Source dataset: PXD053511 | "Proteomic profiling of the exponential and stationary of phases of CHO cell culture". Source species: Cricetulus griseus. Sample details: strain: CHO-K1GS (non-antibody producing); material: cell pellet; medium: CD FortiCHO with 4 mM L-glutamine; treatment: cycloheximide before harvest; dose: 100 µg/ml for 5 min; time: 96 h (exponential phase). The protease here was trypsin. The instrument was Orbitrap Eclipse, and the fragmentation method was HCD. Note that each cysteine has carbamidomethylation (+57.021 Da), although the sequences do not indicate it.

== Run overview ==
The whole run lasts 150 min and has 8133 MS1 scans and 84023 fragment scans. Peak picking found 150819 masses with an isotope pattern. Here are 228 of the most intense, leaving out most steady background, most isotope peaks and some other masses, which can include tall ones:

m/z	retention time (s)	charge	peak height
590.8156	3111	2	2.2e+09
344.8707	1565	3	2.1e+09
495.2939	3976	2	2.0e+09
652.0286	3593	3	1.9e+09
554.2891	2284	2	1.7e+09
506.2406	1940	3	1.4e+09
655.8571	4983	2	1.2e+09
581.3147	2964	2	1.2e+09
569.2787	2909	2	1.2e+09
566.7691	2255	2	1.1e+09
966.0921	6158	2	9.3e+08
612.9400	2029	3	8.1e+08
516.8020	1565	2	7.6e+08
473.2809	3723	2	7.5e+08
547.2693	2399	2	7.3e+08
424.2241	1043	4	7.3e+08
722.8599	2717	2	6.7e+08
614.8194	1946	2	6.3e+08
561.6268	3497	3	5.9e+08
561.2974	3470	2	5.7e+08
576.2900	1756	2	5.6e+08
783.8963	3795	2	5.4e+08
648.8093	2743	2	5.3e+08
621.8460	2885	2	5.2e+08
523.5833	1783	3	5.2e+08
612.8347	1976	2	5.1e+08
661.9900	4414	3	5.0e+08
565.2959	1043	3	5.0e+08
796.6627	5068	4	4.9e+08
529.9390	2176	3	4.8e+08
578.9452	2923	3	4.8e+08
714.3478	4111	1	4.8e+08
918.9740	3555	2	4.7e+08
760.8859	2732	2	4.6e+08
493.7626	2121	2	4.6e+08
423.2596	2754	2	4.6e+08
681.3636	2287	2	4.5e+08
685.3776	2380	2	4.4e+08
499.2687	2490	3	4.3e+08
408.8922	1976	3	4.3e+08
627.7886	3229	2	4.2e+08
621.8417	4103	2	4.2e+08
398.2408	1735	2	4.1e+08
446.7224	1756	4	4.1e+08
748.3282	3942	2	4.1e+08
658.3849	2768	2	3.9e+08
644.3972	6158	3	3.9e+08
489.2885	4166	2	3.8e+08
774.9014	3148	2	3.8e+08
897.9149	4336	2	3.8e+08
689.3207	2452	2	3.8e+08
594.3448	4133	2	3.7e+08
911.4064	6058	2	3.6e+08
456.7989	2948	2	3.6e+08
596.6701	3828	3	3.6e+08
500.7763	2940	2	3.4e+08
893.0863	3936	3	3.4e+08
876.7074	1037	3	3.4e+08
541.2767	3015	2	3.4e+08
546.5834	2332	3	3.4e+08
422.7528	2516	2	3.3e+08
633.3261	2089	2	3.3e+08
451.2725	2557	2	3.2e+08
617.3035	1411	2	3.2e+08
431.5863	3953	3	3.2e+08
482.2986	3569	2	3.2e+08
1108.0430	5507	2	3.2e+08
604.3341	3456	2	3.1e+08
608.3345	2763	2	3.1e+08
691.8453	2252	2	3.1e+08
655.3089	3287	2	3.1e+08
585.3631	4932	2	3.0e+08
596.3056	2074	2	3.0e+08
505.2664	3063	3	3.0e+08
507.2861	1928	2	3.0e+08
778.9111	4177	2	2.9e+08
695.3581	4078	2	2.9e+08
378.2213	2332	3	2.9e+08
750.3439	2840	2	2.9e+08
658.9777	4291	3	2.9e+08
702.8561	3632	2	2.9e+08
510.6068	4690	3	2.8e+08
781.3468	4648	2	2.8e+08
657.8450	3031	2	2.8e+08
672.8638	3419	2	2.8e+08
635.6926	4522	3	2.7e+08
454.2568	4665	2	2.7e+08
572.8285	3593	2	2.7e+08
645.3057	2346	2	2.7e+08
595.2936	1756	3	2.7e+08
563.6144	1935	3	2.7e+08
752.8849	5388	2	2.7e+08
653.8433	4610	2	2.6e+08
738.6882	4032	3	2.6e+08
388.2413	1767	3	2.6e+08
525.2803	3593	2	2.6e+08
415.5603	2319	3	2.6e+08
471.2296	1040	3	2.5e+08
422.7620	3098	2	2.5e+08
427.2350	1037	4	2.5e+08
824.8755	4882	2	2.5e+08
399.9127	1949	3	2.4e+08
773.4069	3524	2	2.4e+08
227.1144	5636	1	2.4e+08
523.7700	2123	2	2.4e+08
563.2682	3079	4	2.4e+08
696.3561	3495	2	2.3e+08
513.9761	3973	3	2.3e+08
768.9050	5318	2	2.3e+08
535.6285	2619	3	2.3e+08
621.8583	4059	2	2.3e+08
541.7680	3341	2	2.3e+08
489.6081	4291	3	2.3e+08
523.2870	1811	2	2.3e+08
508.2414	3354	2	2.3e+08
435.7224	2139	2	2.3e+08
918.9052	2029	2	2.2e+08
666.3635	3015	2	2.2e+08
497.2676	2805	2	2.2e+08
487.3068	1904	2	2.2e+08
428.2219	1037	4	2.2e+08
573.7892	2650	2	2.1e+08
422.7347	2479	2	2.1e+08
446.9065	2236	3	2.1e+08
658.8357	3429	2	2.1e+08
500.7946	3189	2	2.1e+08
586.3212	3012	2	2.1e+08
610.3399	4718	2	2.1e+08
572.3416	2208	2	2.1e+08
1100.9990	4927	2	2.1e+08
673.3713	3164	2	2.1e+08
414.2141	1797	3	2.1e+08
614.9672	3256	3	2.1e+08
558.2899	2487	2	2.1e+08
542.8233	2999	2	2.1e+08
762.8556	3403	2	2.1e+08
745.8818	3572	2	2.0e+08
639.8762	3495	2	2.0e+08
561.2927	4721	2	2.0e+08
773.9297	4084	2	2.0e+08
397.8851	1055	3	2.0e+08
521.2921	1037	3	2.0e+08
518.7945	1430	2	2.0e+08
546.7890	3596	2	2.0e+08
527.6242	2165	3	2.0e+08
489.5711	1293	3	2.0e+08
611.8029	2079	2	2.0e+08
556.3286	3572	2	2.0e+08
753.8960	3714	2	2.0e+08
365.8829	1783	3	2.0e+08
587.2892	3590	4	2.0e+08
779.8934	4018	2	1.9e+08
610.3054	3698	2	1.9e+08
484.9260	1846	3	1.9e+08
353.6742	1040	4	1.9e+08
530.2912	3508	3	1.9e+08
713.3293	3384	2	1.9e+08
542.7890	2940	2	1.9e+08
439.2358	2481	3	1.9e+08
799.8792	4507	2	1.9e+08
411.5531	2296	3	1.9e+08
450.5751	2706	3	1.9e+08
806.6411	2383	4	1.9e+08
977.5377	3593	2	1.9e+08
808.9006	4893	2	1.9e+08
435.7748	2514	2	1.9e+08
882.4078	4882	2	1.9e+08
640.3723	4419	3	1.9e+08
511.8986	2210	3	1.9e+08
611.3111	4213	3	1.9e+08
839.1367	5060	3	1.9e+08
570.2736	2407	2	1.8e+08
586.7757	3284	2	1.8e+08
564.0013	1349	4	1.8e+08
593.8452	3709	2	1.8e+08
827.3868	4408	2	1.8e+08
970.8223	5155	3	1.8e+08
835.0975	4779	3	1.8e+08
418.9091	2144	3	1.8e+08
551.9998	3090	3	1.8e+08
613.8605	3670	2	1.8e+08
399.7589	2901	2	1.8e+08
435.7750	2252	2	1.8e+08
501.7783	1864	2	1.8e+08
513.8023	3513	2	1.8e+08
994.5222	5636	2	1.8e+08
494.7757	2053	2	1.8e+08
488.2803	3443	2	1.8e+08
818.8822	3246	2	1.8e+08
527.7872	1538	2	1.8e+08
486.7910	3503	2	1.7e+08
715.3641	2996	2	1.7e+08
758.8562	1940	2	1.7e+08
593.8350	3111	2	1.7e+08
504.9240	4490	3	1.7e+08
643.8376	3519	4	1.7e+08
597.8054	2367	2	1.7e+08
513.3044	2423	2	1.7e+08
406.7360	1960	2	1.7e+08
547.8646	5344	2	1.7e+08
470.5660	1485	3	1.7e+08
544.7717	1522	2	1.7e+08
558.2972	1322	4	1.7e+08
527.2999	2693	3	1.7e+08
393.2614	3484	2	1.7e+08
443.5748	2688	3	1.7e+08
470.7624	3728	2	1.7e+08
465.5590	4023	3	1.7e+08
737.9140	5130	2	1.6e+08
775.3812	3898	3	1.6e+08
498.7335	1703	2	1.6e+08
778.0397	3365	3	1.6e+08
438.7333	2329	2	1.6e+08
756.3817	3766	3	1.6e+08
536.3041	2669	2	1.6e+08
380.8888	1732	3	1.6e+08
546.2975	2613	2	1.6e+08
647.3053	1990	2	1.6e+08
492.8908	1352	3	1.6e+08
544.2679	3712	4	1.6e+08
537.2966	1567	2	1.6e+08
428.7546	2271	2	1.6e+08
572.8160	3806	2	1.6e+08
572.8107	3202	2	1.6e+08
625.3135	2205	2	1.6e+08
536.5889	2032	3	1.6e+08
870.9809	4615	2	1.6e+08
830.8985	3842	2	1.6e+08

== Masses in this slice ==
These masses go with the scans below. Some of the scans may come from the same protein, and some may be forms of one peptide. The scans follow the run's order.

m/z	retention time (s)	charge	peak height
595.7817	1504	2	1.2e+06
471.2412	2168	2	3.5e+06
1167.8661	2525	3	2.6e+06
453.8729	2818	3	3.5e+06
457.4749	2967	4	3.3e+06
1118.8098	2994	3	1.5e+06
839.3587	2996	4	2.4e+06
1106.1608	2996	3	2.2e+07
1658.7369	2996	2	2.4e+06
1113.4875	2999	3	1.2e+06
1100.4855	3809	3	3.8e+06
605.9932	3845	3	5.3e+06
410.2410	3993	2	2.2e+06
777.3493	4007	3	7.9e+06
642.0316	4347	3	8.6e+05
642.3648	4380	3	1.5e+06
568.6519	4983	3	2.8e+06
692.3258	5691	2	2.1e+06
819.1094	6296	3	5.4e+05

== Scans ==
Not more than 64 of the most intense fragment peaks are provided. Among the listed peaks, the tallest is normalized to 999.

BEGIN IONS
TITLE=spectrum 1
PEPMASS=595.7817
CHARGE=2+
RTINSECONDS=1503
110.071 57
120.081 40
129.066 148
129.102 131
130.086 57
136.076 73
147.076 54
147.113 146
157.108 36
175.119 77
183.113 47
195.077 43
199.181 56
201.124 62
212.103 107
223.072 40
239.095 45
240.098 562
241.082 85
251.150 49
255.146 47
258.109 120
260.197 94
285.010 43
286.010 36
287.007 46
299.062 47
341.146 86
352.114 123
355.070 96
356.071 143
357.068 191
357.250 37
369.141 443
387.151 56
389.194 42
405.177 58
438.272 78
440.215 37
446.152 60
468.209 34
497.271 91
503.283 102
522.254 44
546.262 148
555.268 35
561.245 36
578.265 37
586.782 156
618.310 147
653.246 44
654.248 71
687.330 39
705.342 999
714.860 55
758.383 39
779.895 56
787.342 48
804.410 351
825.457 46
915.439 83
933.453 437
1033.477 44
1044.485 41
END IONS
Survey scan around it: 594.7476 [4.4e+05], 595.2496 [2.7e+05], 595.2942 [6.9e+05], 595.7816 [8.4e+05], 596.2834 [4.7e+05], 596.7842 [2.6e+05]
Leading candidate: EQEVSDNELK
ID confidence: very high
Next best: nothing close
From: Clusterin (Clu, G3HNJ3)
Marked peaks:
y1-H2O 129.102
y1-NH3 130.086
y1 147.113
b2-H2O 240.098
b2-NH3 241.082
b2 258.109
y2 260.197
b3-H2O 369.141
b3 387.151
internal SDNE 446.152
b4-H2O 468.209
y4 503.283
y9-H2O^2 522.254
y5 618.310
y6-H2O 687.330
y6 705.342
y7 804.410
y8-H2O 915.439
y8 933.453
y9-NH3 1044.485

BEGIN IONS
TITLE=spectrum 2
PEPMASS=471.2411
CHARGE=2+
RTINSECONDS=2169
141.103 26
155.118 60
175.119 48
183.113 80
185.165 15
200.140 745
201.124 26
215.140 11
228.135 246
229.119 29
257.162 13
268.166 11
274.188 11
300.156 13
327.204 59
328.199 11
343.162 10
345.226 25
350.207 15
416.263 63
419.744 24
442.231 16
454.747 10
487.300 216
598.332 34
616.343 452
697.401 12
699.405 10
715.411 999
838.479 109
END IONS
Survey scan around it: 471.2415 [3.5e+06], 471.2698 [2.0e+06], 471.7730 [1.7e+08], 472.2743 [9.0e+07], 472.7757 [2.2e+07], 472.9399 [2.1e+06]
Leading candidate: QGFVEYAK
ID confidence: low
Next best: nothing close
From: Large ribosomal subunit protein uL10m (H671_7g18574, A0A061HWA5), if the peptide is right
Marked peaks:
y2-H2O 200.140
y2-NH3 201.124

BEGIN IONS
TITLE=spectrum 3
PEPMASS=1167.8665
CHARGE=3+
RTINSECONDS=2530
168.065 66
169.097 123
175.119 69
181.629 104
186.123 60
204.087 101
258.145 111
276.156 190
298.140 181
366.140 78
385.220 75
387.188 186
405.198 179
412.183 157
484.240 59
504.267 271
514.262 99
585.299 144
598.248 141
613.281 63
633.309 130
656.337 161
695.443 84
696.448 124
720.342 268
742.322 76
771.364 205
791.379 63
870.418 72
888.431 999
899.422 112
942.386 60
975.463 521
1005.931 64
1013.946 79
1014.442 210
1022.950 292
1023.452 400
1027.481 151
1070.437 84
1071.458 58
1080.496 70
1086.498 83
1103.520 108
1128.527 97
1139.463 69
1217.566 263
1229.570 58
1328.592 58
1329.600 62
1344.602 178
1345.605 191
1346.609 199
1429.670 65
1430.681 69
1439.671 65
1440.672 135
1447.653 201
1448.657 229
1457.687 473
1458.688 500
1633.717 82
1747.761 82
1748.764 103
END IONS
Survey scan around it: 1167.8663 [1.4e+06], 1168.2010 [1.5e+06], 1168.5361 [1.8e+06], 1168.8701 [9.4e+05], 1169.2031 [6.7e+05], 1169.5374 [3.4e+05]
Leading candidate: GKQAEAADQQTTDLPAENGETENQSPASEVEEK
ID confidence: very high
Next best: nothing close
From: High mobility group nucleosomal binding domain 1 (LOC100754560, A0A8C2LL87)
Marked peaks:
b2-NH3 169.097
b2 186.123
y2-H2O 258.145
y2 276.156
internal PAE 298.140
b4 385.220
y3-H2O 387.188
y3 405.198
internal PAEN 412.183
internal PASEV 484.240
y4 504.267
b5 514.262
b6 585.299
internal PAENGE 598.248
internal PASEVE 613.281
y5 633.309
b7 656.337
y6 720.342
b8 771.364
y7 791.379
y8-H2O 870.418
y8 888.431
b9 899.422
y9 975.463
y19-H2O^2 1013.946
y19-NH3^2 1014.442
y19^2 1022.950
y19^2 13C 1023.452
b10 1027.481
y10-NH3 1086.498
y10 1103.520
b11 1128.527
y11 1217.566
b12 1229.570
y12-H2O 1328.592
y12-H2O 13C 1329.600
b13 1344.602
b13 13C 1345.605
y12 1346.609
b14-H2O 1439.671
b14-NH3 1440.672
y13 1447.653
y13 13C 1448.657
b14 1457.687
b14 13C 1458.688
y15 1633.717
y16 1747.761
y16 13C 1748.764

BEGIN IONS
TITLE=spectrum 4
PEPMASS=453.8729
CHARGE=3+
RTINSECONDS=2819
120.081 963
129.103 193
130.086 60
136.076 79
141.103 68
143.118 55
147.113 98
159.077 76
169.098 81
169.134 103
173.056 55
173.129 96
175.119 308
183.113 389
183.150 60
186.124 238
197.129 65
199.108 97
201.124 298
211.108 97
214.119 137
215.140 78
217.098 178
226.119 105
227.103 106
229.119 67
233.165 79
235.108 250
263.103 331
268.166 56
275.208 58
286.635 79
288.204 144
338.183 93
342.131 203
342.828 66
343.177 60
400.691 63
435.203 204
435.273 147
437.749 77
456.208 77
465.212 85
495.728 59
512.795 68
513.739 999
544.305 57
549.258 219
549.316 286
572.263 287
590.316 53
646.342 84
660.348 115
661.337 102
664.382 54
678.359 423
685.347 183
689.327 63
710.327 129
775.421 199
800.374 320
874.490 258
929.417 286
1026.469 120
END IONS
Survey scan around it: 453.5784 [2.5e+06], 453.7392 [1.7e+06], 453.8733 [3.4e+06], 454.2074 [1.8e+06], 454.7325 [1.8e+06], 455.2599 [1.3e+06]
Leading candidate: FDAPEDLHMER
ID confidence: very high
Next best: nothing close
From: Succinate dehydrogenase assembly factor 4, mitochondrial (Sdhaf4, G3GUE2)
Marked peaks:
imm. F 120.081
internal AP-CO 141.103
internal AP 169.098
y1 175.119
internal PE-CO 199.108
internal DL-CO 201.124
internal PE 227.103
internal DL 229.119
a2 235.108
b2 263.103
y4^2 286.635
internal PED 342.131
y8^3 342.828
y5^2 343.177
y6^2 400.691
y3 435.203
y7-H2O^2 456.208
y7^2 465.212
y8^2 513.739
y9^2 549.258
y4 572.263
y5 685.347
y6 800.374
y7 929.417
y8 1026.469

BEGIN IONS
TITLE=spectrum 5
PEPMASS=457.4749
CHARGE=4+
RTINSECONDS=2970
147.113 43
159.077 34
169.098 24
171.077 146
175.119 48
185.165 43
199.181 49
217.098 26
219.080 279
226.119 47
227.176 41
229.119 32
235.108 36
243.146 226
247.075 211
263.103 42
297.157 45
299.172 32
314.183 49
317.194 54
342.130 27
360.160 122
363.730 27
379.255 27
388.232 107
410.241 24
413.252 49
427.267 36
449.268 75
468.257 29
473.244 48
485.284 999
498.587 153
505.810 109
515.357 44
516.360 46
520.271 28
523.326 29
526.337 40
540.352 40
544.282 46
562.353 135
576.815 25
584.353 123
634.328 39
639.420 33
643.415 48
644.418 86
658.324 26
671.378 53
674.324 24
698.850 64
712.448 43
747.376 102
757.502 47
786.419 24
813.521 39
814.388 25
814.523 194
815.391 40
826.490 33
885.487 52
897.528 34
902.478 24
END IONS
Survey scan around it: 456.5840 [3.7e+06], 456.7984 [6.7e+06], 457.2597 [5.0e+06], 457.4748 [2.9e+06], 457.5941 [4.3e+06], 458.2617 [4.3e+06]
Against scan 4, this peptide measures about 467.27 Da heavier. Shared peaks include scan 4's b2. Shifted by that mass, divided by the ion's charge: scan 4's y3 to 902.478 (y7 here), y4^2 to 520.271 (y8^2 here), y5^2 to 576.815 (y9^2 here), y6^2 to 634.328 (y10^2 here), y7^2 to 698.850 (y11^2 here).
Leading candidate: FDAPEDLHMEREPLK
ID confidence: high
Next best: nothing close
From: Succinate dehydrogenase assembly factor 4, mitochondrial (Sdhaf4, G3GUE2)
Marked peaks:
y1 147.113
a2 235.108
b2 263.103
y12^3 498.587
y8^2 520.271
y9^2 576.815
y10^2 634.328
y11^2 698.850
y12^2 747.376
y7 902.478
Apparently also in the isolation window: DMLLANKVPAAAR, charge 3, m/z 457.26; its peaks: y1 175.119, b2 247.075, y3 317.194, b3 360.160, y4 388.232, b4 473.244, y5 485.284, b5 544.282, y6 584.353, b6 658.324, y7 712.448, b7 786.419, y8 826.490, b8 885.487, y9 897.528

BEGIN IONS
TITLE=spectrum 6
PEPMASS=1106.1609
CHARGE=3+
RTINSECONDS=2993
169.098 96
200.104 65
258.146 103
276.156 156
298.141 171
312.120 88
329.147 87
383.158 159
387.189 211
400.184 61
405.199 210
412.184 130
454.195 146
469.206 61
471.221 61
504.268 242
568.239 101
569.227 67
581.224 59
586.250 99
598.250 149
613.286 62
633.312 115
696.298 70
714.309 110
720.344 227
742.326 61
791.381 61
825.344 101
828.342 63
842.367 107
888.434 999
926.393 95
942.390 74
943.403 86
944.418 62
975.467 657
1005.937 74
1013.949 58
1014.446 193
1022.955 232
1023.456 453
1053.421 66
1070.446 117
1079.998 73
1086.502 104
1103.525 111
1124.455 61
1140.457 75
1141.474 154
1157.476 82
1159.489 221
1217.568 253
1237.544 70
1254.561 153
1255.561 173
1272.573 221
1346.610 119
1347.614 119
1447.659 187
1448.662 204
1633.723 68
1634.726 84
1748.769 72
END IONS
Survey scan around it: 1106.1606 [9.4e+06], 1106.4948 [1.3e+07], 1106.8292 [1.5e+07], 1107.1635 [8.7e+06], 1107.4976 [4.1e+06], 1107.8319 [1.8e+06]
Compared with scan 3, this peptide measures about 185.12 Da lighter. The peaks in common include scan 3's y8, y9, y10, y11, y12, y13, y15 and y19^2. Shifted by that mass: scan 3's b4 to 200.104 (b2 here), b5 to 329.147 (b3 here), b6 to 400.184 (b4 here), b7 to 471.221 (b5 here), b8 to 586.250 (b6 here).
Leading candidate: QAEAADQQTTDLPAENGETENQSPASEVEEK
ID confidence: very high
Next best: nothing close
From: High mobility group nucleosomal binding domain 1 (LOC100754560, A0A8C2LL87)
Marked peaks:
internal PA 169.098
b2 200.104
y2-H2O 258.146
y2 276.156
internal PAE 298.141
b3-NH3 312.120
b3 329.147
b4-NH3 383.158
y3-H2O 387.189
b4 400.184
y3 405.199
internal PAEN 412.184
b5-NH3 454.195
internal PAENG 469.206
b5 471.221
y4 504.268
b6-H2O 568.239
b6-NH3 569.227
b6 586.250
internal PAENGE 598.250
internal PASEVE 613.286
y5 633.312
b7-H2O 696.298
b7 714.309
y6 720.344
y7 791.381
b8-NH3 825.344
b8 842.367
y8 888.434
b9-NH3 926.393
y9 975.467
y19-H2O^2 1013.949
y19-NH3^2 1014.446
y19^2 1022.955
y19^2 13C 1023.456
y10-NH3 1086.502
y10 1103.525
b11-H2O 1141.474
b11 1159.489
y11 1217.568
b12-H2O 1254.561
b12-H2O 13C 1255.561
b12 1272.573
y12 1346.610
y12 13C 1347.614
y13 1447.659
y13 13C 1448.662
y15 1633.723
y15 13C 1634.726

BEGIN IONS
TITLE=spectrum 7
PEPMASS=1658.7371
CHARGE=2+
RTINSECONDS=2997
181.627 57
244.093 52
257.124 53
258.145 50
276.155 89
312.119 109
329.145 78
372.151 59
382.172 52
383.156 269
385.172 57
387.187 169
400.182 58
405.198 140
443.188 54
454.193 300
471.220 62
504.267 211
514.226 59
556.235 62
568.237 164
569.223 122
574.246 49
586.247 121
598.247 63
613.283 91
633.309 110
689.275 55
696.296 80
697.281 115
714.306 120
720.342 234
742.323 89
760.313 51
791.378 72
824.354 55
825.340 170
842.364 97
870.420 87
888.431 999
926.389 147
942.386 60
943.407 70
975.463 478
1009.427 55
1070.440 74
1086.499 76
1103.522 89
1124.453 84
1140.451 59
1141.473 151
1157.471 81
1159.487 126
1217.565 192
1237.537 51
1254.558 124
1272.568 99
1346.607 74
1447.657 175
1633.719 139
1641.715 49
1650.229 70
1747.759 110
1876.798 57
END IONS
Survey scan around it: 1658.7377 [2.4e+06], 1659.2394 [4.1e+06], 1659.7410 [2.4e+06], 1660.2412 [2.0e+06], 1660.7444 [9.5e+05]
The same neutral mass as scan 6, in a different charge state and at about the same time. Shared peaks include that scan's y7, y8, y9, y10, y11, y12, y13 and y15.
Leading candidate: QAEAADQQTTDLPAENGETENQSPASEVEEK
ID confidence: very high
Next best: nothing close
From: High mobility group nucleosomal binding domain 1 (LOC100754560, A0A8C2LL87)
Marked peaks:
internal DQ 244.093
internal QQ 257.124
y2-H2O 258.145
y2 276.155
b3-NH3 312.119
b3 329.145
internal DQQ 372.151
b4-H2O 382.172
b4-NH3 383.156
internal PASE 385.172
y3-H2O 387.187
b4 400.182
y3 405.198
internal ADQQ 443.188
b5-NH3 454.193
b5 471.220
y4 504.267
b6-H2O 568.237
b6-NH3 569.223
b6 586.247
internal PAENGE 598.247
internal PASEVE 613.283
y5 633.309
b7-H2O 696.296
b7-NH3 697.281
b7 714.306
y6 720.342
y7 791.378
b8-H2O 824.354
b8-NH3 825.340
b8 842.364
y8-H2O 870.420
y8 888.431
b9-NH3 926.389
b9 943.407
y9 975.463
y10-NH3 1086.499
y10 1103.522
b11-H2O 1141.473
b11 1159.487
y11 1217.565
b12-H2O 1254.558
b12 1272.568
y12 1346.607
y13 1447.657
y15 1633.719
prec-NH3^2 1650.229
y16 1747.759
y17 1876.798

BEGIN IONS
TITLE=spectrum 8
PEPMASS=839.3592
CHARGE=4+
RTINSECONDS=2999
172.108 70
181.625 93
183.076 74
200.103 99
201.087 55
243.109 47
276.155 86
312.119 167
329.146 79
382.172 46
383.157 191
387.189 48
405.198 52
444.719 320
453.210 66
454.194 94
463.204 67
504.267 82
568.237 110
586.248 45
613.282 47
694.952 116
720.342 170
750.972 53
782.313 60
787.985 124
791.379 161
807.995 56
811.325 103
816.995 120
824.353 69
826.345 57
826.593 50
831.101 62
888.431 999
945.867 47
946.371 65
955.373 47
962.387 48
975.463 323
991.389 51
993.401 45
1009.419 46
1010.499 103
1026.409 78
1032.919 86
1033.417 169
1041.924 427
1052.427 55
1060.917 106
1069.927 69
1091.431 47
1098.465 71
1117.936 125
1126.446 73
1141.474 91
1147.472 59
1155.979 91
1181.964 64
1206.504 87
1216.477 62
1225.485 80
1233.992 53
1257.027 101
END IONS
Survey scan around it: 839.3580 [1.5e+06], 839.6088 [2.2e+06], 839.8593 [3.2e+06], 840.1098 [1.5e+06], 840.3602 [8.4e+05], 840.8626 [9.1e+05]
Relative to scan 6, this peptide measures about 37.95 Da heavier. Shared peaks include scan 6's b6, y2, y3, y4, y6, y7, y8 and y9. Moved by the same mass, divided by the ion's charge: scan 6's y19^2 to 1041.924.
Leading candidate: QAEAADQQTTDLPAENGETENQSPASEVEEK + a calcium ion in place of two protons (+37.947 Da) (site open)
ID confidence: high
Next best: nothing close
From: High mobility group nucleosomal binding domain 1 (LOC100754560, A0A8C2LL87)
Marked peaks:
a2 172.108
b2-NH3 183.076
b2 200.103
internal AE 201.087
internal NQ 243.109
y2 276.155
b3-NH3 312.119
b3 329.146
b4-H2O 382.172
b4-NH3 383.157
y3-H2O 387.189
y3 405.198
y8^2 444.719
b5-H2O 453.210
b5-NH3 454.194
y4 504.267
b6-H2O 568.237
b6 586.248
internal PASEVE 613.282
y6 720.342
y7 791.379
b8-H2O 824.353
y8 888.431
y9 975.463
y18^2 993.401
y19-H2O^2 1032.919
y19-NH3^2 1033.417
y19^2 1041.924
y20^2 1098.465
b11-H2O 1141.474
y21-NH3^2 1147.472
y21^2 1155.979
y22^2 1206.504
y23^2 1257.027

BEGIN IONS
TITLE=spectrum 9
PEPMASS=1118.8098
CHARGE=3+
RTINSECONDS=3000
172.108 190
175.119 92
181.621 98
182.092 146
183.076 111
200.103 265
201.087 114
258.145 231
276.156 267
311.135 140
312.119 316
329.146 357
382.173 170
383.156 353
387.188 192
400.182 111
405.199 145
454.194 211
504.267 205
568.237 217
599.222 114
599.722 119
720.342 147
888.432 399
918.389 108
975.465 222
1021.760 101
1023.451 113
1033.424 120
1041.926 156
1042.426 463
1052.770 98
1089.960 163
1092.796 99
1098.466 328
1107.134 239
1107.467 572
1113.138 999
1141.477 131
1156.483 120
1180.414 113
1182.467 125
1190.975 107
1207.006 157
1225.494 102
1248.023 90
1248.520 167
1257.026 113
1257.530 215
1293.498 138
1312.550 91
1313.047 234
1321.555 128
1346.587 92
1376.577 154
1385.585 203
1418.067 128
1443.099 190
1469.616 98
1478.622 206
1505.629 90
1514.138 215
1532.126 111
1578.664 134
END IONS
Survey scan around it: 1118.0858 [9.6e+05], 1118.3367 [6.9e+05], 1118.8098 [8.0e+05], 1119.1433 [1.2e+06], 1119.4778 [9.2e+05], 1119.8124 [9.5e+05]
Leading candidate: no peptide assigned

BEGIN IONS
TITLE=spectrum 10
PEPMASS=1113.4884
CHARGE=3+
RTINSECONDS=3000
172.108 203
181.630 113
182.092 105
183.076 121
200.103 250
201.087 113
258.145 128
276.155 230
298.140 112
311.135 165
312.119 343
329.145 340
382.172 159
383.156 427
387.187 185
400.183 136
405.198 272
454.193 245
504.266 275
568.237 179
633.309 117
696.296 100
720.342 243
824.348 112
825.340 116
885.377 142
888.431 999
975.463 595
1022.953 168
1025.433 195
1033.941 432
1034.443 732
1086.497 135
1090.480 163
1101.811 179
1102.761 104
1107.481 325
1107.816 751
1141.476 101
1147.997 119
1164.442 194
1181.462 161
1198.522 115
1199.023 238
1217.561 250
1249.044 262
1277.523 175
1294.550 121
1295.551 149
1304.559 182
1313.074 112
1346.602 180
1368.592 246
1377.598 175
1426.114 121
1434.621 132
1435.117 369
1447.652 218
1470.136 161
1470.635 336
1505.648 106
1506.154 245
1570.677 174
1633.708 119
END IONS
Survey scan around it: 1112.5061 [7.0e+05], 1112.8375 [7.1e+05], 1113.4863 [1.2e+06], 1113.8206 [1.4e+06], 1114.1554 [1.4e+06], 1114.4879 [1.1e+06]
Compared with scan 6, the neutral mass is about 21.98 Da heavier. The peaks in common include that scan's y4, y5, y6, y8, y9, y11, y12 and y13. Moved by the same mass, divided by the ion's charge: that scan's y19^2 to 1033.941.
Leading candidate: QAEAADQQTTDLPAENGETENQSPASEVEEK with a sodium ion in place of a proton (+21.982 Da); the site is not settled
ID confidence: high
Next best: nothing close
From: High mobility group nucleosomal binding domain 1 (LOC100754560, A0A8C2LL87)
Marked peaks:
a2 172.108
b2-H2O 182.092
b2-NH3 183.076
b2 200.103
internal AE 201.087
y2-H2O 258.145
y2 276.155
internal PAE 298.140
b3-H2O 311.135
b3-NH3 312.119
b3 329.145
b4-H2O 382.172
b4-NH3 383.156
y3-H2O 387.187
b4 400.183
y3 405.198
b5-NH3 454.193
y4 504.266
b6-H2O 568.237
y5 633.309
b7-H2O 696.296
y6 720.342
b8-H2O 824.348
b8-NH3 825.340
y16^2 885.377
y8 888.431
y9 975.463
y19-NH3^2 1025.433
y19^2 1033.941
y19^2 13C 1034.443
y10-NH3 1086.497
y20^2 1090.480
prec-H2O^3 1107.481
prec-NH3^3 1107.816
b11-H2O 1141.476
y21^2 1147.997
y22^2 1198.522
y22^2 13C 1199.023
y11 1217.561
y23^2 1249.044
y24-NH3^2 1304.559
y24^2 1313.074
y12 1346.602
y25-NH3^2 1368.592
y26-NH3^2 1426.114
y26^2 1434.621
y26^2 13C 1435.117
y13 1447.652
y27^2 1470.136
y27^2 13C 1470.635
y28^2 1505.648
y28^2 13C 1506.154

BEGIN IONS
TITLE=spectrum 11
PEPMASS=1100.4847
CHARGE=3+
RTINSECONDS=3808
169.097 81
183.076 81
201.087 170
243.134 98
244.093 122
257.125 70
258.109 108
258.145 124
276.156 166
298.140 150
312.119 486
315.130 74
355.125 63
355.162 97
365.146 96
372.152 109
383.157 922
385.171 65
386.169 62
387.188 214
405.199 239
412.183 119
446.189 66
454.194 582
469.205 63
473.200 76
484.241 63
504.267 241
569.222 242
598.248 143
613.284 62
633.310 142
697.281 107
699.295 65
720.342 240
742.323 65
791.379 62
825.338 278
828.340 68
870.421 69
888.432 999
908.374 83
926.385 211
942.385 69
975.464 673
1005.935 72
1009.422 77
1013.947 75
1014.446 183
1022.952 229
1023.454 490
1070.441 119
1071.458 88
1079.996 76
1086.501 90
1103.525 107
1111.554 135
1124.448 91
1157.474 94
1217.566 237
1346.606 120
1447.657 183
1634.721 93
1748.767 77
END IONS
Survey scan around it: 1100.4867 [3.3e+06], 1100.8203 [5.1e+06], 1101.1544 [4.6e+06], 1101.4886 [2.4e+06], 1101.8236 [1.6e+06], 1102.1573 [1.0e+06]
Against scan 7, the neutral mass is about 17.03 Da lighter. The peaks in common include that scan's y6, y7, y8, y9, y10, y11, y12 and y13. Shifted by that mass: that scan's b3 to 312.119, b4 to 383.157, b5 to 454.194, b6 to 569.222, b7 to 697.281.
Leading candidate: (-17.03)-QAEAADQQTTDLPAENGETENQSPASEVEEK
ID confidence: very high
Next best: nothing close
From: High mobility group nucleosomal binding domain 1 (LOC100754560, A0A8C2LL87)
Marked peaks:
internal PA 169.097
b2 183.076
internal AE 201.087
internal DQ 244.093
internal QQ 257.125
internal AAD 258.109
y2-H2O 258.145
y2 276.156
internal PAE 298.140
b3 312.119
internal ADQ 315.130
a4 355.162
b4-H2O 365.146
internal DQQ 372.152
b4 383.157
internal PASE 385.171
internal AADQ 386.169
y3-H2O 387.188
y3 405.199
internal PAEN 412.183
internal QTTD 446.189
b5 454.194
internal PAENG 469.205
internal DQQT 473.200
internal PASEV 484.241
y4 504.267
b6 569.222
internal PAENGE 598.248
internal PASEVE 613.284
y5 633.310
b7 697.281
y6 720.342
y7 791.379
b8 825.338
y8-H2O 870.421
y8 888.432
b9-H2O 908.374
b9 926.385
y9 975.464
b10-H2O 1009.422
y19-H2O^2 1013.947
y19-NH3^2 1014.446
y19^2 1022.952
y19^2 13C 1023.454
y10-NH3 1086.501
y10 1103.525
b11-H2O 1124.448
y11 1217.566
y12 1346.606
y13 1447.657

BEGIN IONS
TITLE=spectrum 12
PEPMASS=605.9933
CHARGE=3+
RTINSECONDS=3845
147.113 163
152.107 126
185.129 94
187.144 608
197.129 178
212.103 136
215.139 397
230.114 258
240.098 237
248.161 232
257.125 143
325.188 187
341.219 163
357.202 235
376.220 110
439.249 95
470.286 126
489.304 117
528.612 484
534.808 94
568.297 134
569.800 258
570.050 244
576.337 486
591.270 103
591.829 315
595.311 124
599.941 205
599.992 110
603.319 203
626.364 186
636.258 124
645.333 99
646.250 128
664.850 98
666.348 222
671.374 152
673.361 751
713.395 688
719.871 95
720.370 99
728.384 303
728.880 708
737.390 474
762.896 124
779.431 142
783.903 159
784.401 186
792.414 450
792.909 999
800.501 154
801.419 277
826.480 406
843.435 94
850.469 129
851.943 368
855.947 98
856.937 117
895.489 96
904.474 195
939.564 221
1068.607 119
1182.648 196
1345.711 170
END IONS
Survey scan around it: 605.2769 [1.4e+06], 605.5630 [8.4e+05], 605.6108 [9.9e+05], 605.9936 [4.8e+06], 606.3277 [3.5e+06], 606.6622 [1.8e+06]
Leading candidate: LTQQYNELLHSLQTK
ID confidence: very high
Next best: nothing close
From: Clusterin (Clu, G3HNJ3)
Marked peaks:
y1 147.113
a2 187.144
b2-H2O 197.129
internal TQ-H2O 212.103
b2 215.139
internal TQ 230.114
y2 248.161
internal QQ 257.125
b3-H2O 325.188
y6^2 357.202
y3 376.220
y8^2 470.286
y4 489.304
y9^2 534.808
y14^3 568.297
y5 576.337
y10^2 591.829
prec-H2O^3 599.992
y11-NH3^2 664.850
y11^2 673.361
y6 713.395
y12-H2O^2 728.384
y12-NH3^2 728.880
y12^2 737.390
y13-H2O^2 792.414
y13-NH3^2 792.909
y13^2 801.419
y7 826.480
y14-NH3^2 843.435
y14^2 851.943
y8 939.564
y9 1068.607
y10 1182.648
y11 1345.711

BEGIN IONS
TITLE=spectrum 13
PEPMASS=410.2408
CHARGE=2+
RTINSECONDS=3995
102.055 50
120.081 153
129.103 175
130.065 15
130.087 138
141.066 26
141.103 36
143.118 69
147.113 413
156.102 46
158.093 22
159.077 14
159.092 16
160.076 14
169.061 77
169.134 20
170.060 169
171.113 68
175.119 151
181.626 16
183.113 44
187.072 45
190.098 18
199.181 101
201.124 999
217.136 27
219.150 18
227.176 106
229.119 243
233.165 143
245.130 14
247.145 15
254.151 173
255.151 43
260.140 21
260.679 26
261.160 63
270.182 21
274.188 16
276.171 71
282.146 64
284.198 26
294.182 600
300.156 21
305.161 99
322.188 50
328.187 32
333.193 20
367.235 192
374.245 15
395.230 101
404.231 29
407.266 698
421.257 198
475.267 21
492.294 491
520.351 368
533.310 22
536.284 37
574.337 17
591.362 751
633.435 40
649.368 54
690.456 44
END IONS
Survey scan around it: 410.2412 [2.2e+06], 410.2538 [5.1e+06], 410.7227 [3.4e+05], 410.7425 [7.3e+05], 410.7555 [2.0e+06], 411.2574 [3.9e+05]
Leading candidate: DIVAVFR
ID confidence: high
Next best: nothing close
From: Large ribosomal subunit protein uL10m (H671_7g18574, A0A061HWA5)
Marked peaks:
imm. F 120.081
internal VA-CO 143.118
y1-NH3 158.093
internal VA 171.113
y1 175.119
a2 201.124
internal VF-CO 219.150
b2 229.119
internal VF 247.145
internal VAV 270.182
internal IVA 284.198
y2-NH3 305.161
y2 322.188
b3 328.187
y3-NH3 404.231
y3 421.257
y4-NH3 475.267
y4 492.294
y5-NH3 574.337
y5 591.362
Apparently also in the isolation window: EGIILFK, charge 2, m/z 410.25; its peaks: y1 147.113, b2 187.072, y2 294.182, b3 300.156, y3 407.266, y4 520.351, y5 633.435, y6 690.456

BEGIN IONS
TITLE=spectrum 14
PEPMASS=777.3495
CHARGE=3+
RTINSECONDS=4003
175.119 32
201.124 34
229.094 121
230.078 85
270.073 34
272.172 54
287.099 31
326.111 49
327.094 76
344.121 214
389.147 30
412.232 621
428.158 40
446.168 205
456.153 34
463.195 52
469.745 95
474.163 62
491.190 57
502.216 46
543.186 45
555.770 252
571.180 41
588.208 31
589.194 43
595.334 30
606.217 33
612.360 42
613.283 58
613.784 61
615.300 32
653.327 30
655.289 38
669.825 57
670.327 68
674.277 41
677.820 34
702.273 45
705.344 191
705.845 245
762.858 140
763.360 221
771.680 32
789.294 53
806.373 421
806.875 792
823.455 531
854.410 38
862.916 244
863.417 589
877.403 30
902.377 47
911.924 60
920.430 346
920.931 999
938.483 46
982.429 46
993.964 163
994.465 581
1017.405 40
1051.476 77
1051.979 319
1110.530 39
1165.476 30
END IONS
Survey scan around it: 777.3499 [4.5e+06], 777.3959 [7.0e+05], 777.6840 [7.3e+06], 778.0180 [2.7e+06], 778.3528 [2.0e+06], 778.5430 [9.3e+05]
Leading candidate: GGNDFDLSDALDGDDPNPSRPR
ID confidence: very high
Next best: nothing close
From: CD99 antigen (Cd99, A0A8C2QI94)
Marked peaks:
y1 175.119
internal LS 201.124
b3 229.094
internal ND 230.078
y2 272.172
internal GND 287.099
b4-H2O 326.111
b4-NH3 327.094
b4 344.121
y7^2 412.232
a5 463.195
y8^2 469.745
b5-NH3 474.163
b5 491.190
y10^2 555.770
b6-H2O 588.208
b6-NH3 589.194
y5-NH3 595.334
b6 606.217
y5 612.360
y11^2 613.283
y11^2 13C 613.784
y12^2 669.825
y12^2 13C 670.327
b7-NH3 702.273
y13^2 705.344
y13^2 13C 705.845
y14^2 762.858
y14^2 13C 763.360
prec-NH3^3 771.680
y15^2 806.373
y15^2 13C 806.875
y7 823.455
y16-NH3^2 854.410
y16^2 862.916
y17-NH3^2 911.924
y17^2 920.430
y8 938.483
y18^2 993.964
y19^2 1051.476
y10 1110.530

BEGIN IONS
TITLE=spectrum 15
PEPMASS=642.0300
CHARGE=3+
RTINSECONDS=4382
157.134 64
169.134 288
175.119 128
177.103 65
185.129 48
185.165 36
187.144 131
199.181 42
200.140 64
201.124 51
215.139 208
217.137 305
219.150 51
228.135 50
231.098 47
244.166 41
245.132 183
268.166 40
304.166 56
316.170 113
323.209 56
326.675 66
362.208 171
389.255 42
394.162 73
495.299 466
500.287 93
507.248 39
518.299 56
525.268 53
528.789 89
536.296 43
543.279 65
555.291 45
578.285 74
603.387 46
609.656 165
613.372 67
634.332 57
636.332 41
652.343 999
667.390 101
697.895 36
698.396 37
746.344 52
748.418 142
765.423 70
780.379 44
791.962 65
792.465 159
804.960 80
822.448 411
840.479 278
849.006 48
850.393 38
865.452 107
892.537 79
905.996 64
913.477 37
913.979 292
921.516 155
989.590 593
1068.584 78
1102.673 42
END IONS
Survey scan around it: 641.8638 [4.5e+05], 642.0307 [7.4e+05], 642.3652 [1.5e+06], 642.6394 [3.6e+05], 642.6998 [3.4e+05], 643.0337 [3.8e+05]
Leading candidate: LMALTEYIPPKPAINPR
ID confidence: very high
Next best: nothing close
From: Large ribosomal subunit protein uL10m (H671_7g18574, A0A061HWA5)
Marked peaks:
y1 175.119
a2 217.137
b2 245.132
b3 316.170
internal PPK 323.209
internal TEY 394.162
y9^2 495.299
internal LTEY 507.248
y6 667.390
y12^2 697.895
y12^2 13C 698.396
y13^2 748.418
y14^2 804.960
y15^2 840.479
y8 892.537
y16^2 905.996
y9 989.590
y10 1102.673

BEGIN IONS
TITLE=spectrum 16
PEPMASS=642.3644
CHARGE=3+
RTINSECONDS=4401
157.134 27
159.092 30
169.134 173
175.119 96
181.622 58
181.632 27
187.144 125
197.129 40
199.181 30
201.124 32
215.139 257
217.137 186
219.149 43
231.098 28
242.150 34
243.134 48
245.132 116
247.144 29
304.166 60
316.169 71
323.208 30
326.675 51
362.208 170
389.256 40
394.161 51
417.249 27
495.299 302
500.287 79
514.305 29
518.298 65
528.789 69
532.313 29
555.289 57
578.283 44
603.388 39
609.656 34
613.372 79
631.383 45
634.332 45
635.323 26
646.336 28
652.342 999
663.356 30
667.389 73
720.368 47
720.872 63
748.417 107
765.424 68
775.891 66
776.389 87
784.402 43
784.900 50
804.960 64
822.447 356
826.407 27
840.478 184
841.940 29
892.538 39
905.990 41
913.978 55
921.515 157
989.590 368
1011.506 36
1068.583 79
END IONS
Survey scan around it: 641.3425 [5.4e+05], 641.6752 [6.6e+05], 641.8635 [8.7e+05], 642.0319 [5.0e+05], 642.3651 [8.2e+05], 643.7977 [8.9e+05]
Leading candidate: LMALTEYIPPKPAINPR picked at isotope +1
ID confidence: very high
Next best: nothing close
From: Large ribosomal subunit protein uL10m (H671_7g18574, A0A061HWA5)
Marked peaks:
y1 175.119
a2 217.137
b2 245.132
b3 316.169
internal PPK 323.208
internal TEY 394.161
y9^2 495.299
y6 667.389
y13^2 748.417
y14^2 804.960
y15^2 840.478
y8 892.538
y16^2 905.990
y9 989.590

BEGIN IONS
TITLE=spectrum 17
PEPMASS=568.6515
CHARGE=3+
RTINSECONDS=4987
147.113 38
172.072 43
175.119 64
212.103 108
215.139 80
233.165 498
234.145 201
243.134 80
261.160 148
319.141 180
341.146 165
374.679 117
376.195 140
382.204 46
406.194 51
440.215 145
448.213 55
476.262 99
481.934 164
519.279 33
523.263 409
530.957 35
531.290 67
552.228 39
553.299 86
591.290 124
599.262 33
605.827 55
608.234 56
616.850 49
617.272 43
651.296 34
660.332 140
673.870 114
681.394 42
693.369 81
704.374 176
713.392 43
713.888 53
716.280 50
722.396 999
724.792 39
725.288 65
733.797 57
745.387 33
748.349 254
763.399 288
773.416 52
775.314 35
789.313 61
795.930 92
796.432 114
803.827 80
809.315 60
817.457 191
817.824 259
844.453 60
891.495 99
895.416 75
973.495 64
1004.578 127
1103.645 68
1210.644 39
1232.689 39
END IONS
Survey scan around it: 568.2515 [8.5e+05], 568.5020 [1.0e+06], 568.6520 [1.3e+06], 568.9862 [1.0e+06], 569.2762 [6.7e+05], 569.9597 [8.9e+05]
Leading candidate: IFPNEVLKPFLGDSK
ID confidence: very high
Next best: nothing close
From: Large ribosomal subunit protein uL10m (H671_7g18574, A0A061HWA5)
Marked peaks:
y1 147.113
internal PN 212.103
a2 233.165
y2 234.145
b2 261.160
internal PNE 341.146
y7^2 382.204
y4 406.194
internal PNEV 440.215
y13^3 481.934
y5 519.279
y14^3 530.957
internal PNEVL 553.299
y11^2 616.850
y12^2 673.870
internal PNEVLK 681.394
y13-H2O^2 713.392
y13-NH3^2 713.888
y13^2 722.396
y7-H2O 745.387
y7 763.399
y14^2 795.930
b7-NH3 796.432
y8 891.495
y9 1004.578
y10 1103.645
y11 1232.689
Apparently also in the isolation window: CVQQTIEAIEENIR, charge 3, m/z 568.29; its peaks: y1 175.119, y4 531.290, b5 617.272, y5 660.332, y6 773.416, y7 844.453, y8 973.495

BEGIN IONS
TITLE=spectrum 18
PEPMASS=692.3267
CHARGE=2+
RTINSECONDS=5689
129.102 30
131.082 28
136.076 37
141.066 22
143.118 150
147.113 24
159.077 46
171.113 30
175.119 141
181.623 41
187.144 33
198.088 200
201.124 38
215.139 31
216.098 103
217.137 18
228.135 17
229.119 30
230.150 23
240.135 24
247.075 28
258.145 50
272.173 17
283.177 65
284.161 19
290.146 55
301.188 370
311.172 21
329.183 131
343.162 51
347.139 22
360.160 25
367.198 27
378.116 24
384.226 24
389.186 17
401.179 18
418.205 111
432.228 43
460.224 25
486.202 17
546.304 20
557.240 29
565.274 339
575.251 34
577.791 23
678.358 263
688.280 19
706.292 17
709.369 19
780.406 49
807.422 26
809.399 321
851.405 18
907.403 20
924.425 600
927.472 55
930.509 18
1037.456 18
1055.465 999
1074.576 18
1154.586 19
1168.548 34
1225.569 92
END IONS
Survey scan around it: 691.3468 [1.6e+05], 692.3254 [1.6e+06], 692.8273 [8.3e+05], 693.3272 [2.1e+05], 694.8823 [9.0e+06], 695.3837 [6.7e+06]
Leading candidate: ASGIMDMLFQDR
ID confidence: very high
Next best: nothing close
From: Clusterin (Clu, G3HNJ3)
Marked peaks:
a2 131.082
b2-H2O 141.066
internal GI-CO 143.118
b2 159.077
internal GI 171.113
y1 175.119
b3-H2O 198.088
b3 216.098
internal SGI-H2O 240.135
internal MD 247.075
internal SGI 258.145
y2 290.146
a4 301.188
b4-H2O 311.172
b4 329.183
internal IMD 360.160
internal MDM 378.116
internal SGIM 389.186
y3-NH3 401.179
y3 418.205
a5 432.228
b5 460.224
b6-H2O 557.240
y4 565.274
b6 575.251
y5 678.358
b7-H2O 688.280
b7 706.292
y6 809.399
y7-NH3 907.403
y7 924.425
y8-H2O 1037.456
y8 1055.465
y9 1168.548
y10 1225.569

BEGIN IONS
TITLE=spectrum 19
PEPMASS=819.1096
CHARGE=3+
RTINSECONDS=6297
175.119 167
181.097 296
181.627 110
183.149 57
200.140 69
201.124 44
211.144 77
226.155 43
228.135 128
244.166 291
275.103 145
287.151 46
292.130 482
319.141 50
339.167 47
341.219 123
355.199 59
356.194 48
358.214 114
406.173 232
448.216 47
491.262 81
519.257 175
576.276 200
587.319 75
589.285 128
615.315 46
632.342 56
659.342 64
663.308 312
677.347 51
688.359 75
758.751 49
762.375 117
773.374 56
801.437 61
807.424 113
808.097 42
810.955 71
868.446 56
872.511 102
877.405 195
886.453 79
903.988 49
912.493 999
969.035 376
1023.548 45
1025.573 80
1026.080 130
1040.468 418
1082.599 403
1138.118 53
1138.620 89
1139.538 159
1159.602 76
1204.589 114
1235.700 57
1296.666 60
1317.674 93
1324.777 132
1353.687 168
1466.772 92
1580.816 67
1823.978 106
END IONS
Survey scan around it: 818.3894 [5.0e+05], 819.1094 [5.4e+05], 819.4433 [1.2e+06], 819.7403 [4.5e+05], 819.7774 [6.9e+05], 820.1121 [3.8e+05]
Leading candidate: YQNLLPLFIGHNMLLVSEEPK
ID confidence: very high
Next best: nothing close
From: Large ribosomal subunit protein uL10m (H671_7g18574, A0A061HWA5)
Marked peaks:
internal LP-CO 183.149
internal NL-CO 200.140
internal LP 211.144
y2-H2O 226.155
internal NL 228.135
y2 244.166
b2-NH3 275.103
b2 292.130
internal NLL 341.219
y3-H2O 355.199
internal QNL 356.194
internal PLF 358.214
b3 406.173
a4 491.262
b4 519.257
y5 589.285
b5-NH3 615.315
b5 632.342
y12^2 677.347
y6 688.359
y7 801.437
y14^2 807.424
y16-NH3^2 903.988
y16^2 912.493
y17^2 969.035
y18^2 1025.573
y18^2 13C 1026.080
y19^2 1082.599
y20-NH3^2 1138.118
y20-NH3^2 13C 1138.620
y10 1159.602
y11 1296.666
y12 1353.687
y13 1466.772
y16 1823.978

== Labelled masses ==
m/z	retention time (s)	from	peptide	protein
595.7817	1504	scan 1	EQEVSDNELK	Clu
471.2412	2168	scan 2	QGFVEYAK (uncertain)	Large ribosomal subunit protein uL10m (A0A061HWA5), if the peptide is right
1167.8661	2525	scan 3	GKQAEAADQQTTDLPAENGETENQSPASEVEEK	High mobility group nucleosomal binding domain 1 (A0A8C2LL87)
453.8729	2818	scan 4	FDAPEDLHMER	Sdhaf4
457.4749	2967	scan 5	FDAPEDLHMEREPLK	Sdhaf4
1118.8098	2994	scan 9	not assigned	-
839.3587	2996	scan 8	QAEAADQQTTDLPAENGETENQSPASEVEEK plus a calcium ion in place of two protons (+37.947 Da), site not determined	High mobility group nucleosomal binding domain 1 (A0A8C2LL87)
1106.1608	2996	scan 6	QAEAADQQTTDLPAENGETENQSPASEVEEK	High mobility group nucleosomal binding domain 1 (A0A8C2LL87)
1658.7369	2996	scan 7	QAEAADQQTTDLPAENGETENQSPASEVEEK	High mobility group nucleosomal binding domain 1 (A0A8C2LL87)
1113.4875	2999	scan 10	QAEAADQQTTDLPAENGETENQSPASEVEEK + a sodium ion in place of a proton (+21.982 Da) (site open)	High mobility group nucleosomal binding domain 1 (A0A8C2LL87)
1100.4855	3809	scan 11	(-17.03)-QAEAADQQTTDLPAENGETENQSPASEVEEK	High mobility group nucleosomal binding domain 1 (A0A8C2LL87)
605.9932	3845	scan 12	LTQQYNELLHSLQTK	Clu
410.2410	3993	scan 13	DIVAVFR	Large ribosomal subunit protein uL10m (A0A061HWA5)
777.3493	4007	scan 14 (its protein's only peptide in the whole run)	GGNDFDLSDALDGDDPNPSRPR	Cd99 (rests on one peptide)
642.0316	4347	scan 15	LMALTEYIPPKPAINPR	Large ribosomal subunit protein uL10m (A0A061HWA5)
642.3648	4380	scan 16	LMALTEYIPPKPAINPR picked at isotope +1	Large ribosomal subunit protein uL10m (A0A061HWA5)
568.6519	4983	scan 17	IFPNEVLKPFLGDSK	Large ribosomal subunit protein uL10m (A0A061HWA5)
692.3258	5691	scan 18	ASGIMDMLFQDR	Clu
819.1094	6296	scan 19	YQNLLPLFIGHNMLLVSEEPK	Large ribosomal subunit protein uL10m (A0A061HWA5)

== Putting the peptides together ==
- Scans 1, 12 and 18: 3 peptides of Clusterin (Clu, G3HNJ3). These scans cover residues 22-31, 182-193 and 335-349 of its 447 residues.
- Scans 3, 6, 7, 8, 10 and 11: 2 peptides of High mobility group nucleosomal binding domain 1 (LOC100754560, A0A8C2LL87). These scans cover residues 60-92 of its 97 residues.
- Scans 4 and 5: 2 peptides of Succinate dehydrogenase assembly factor 4, mitochondrial (Sdhaf4, G3GUE2). These scans cover residues 54-68 of its 104 residues.
- Scans 13, 15, 16, 17 and 19: 4 peptides of Large ribosomal subunit protein uL10m (H671_7g18574, A0A061HWA5). These scans cover residues 308-324, 346-352 and 386-421 of its 523 residues. Scan 2 may belong here too.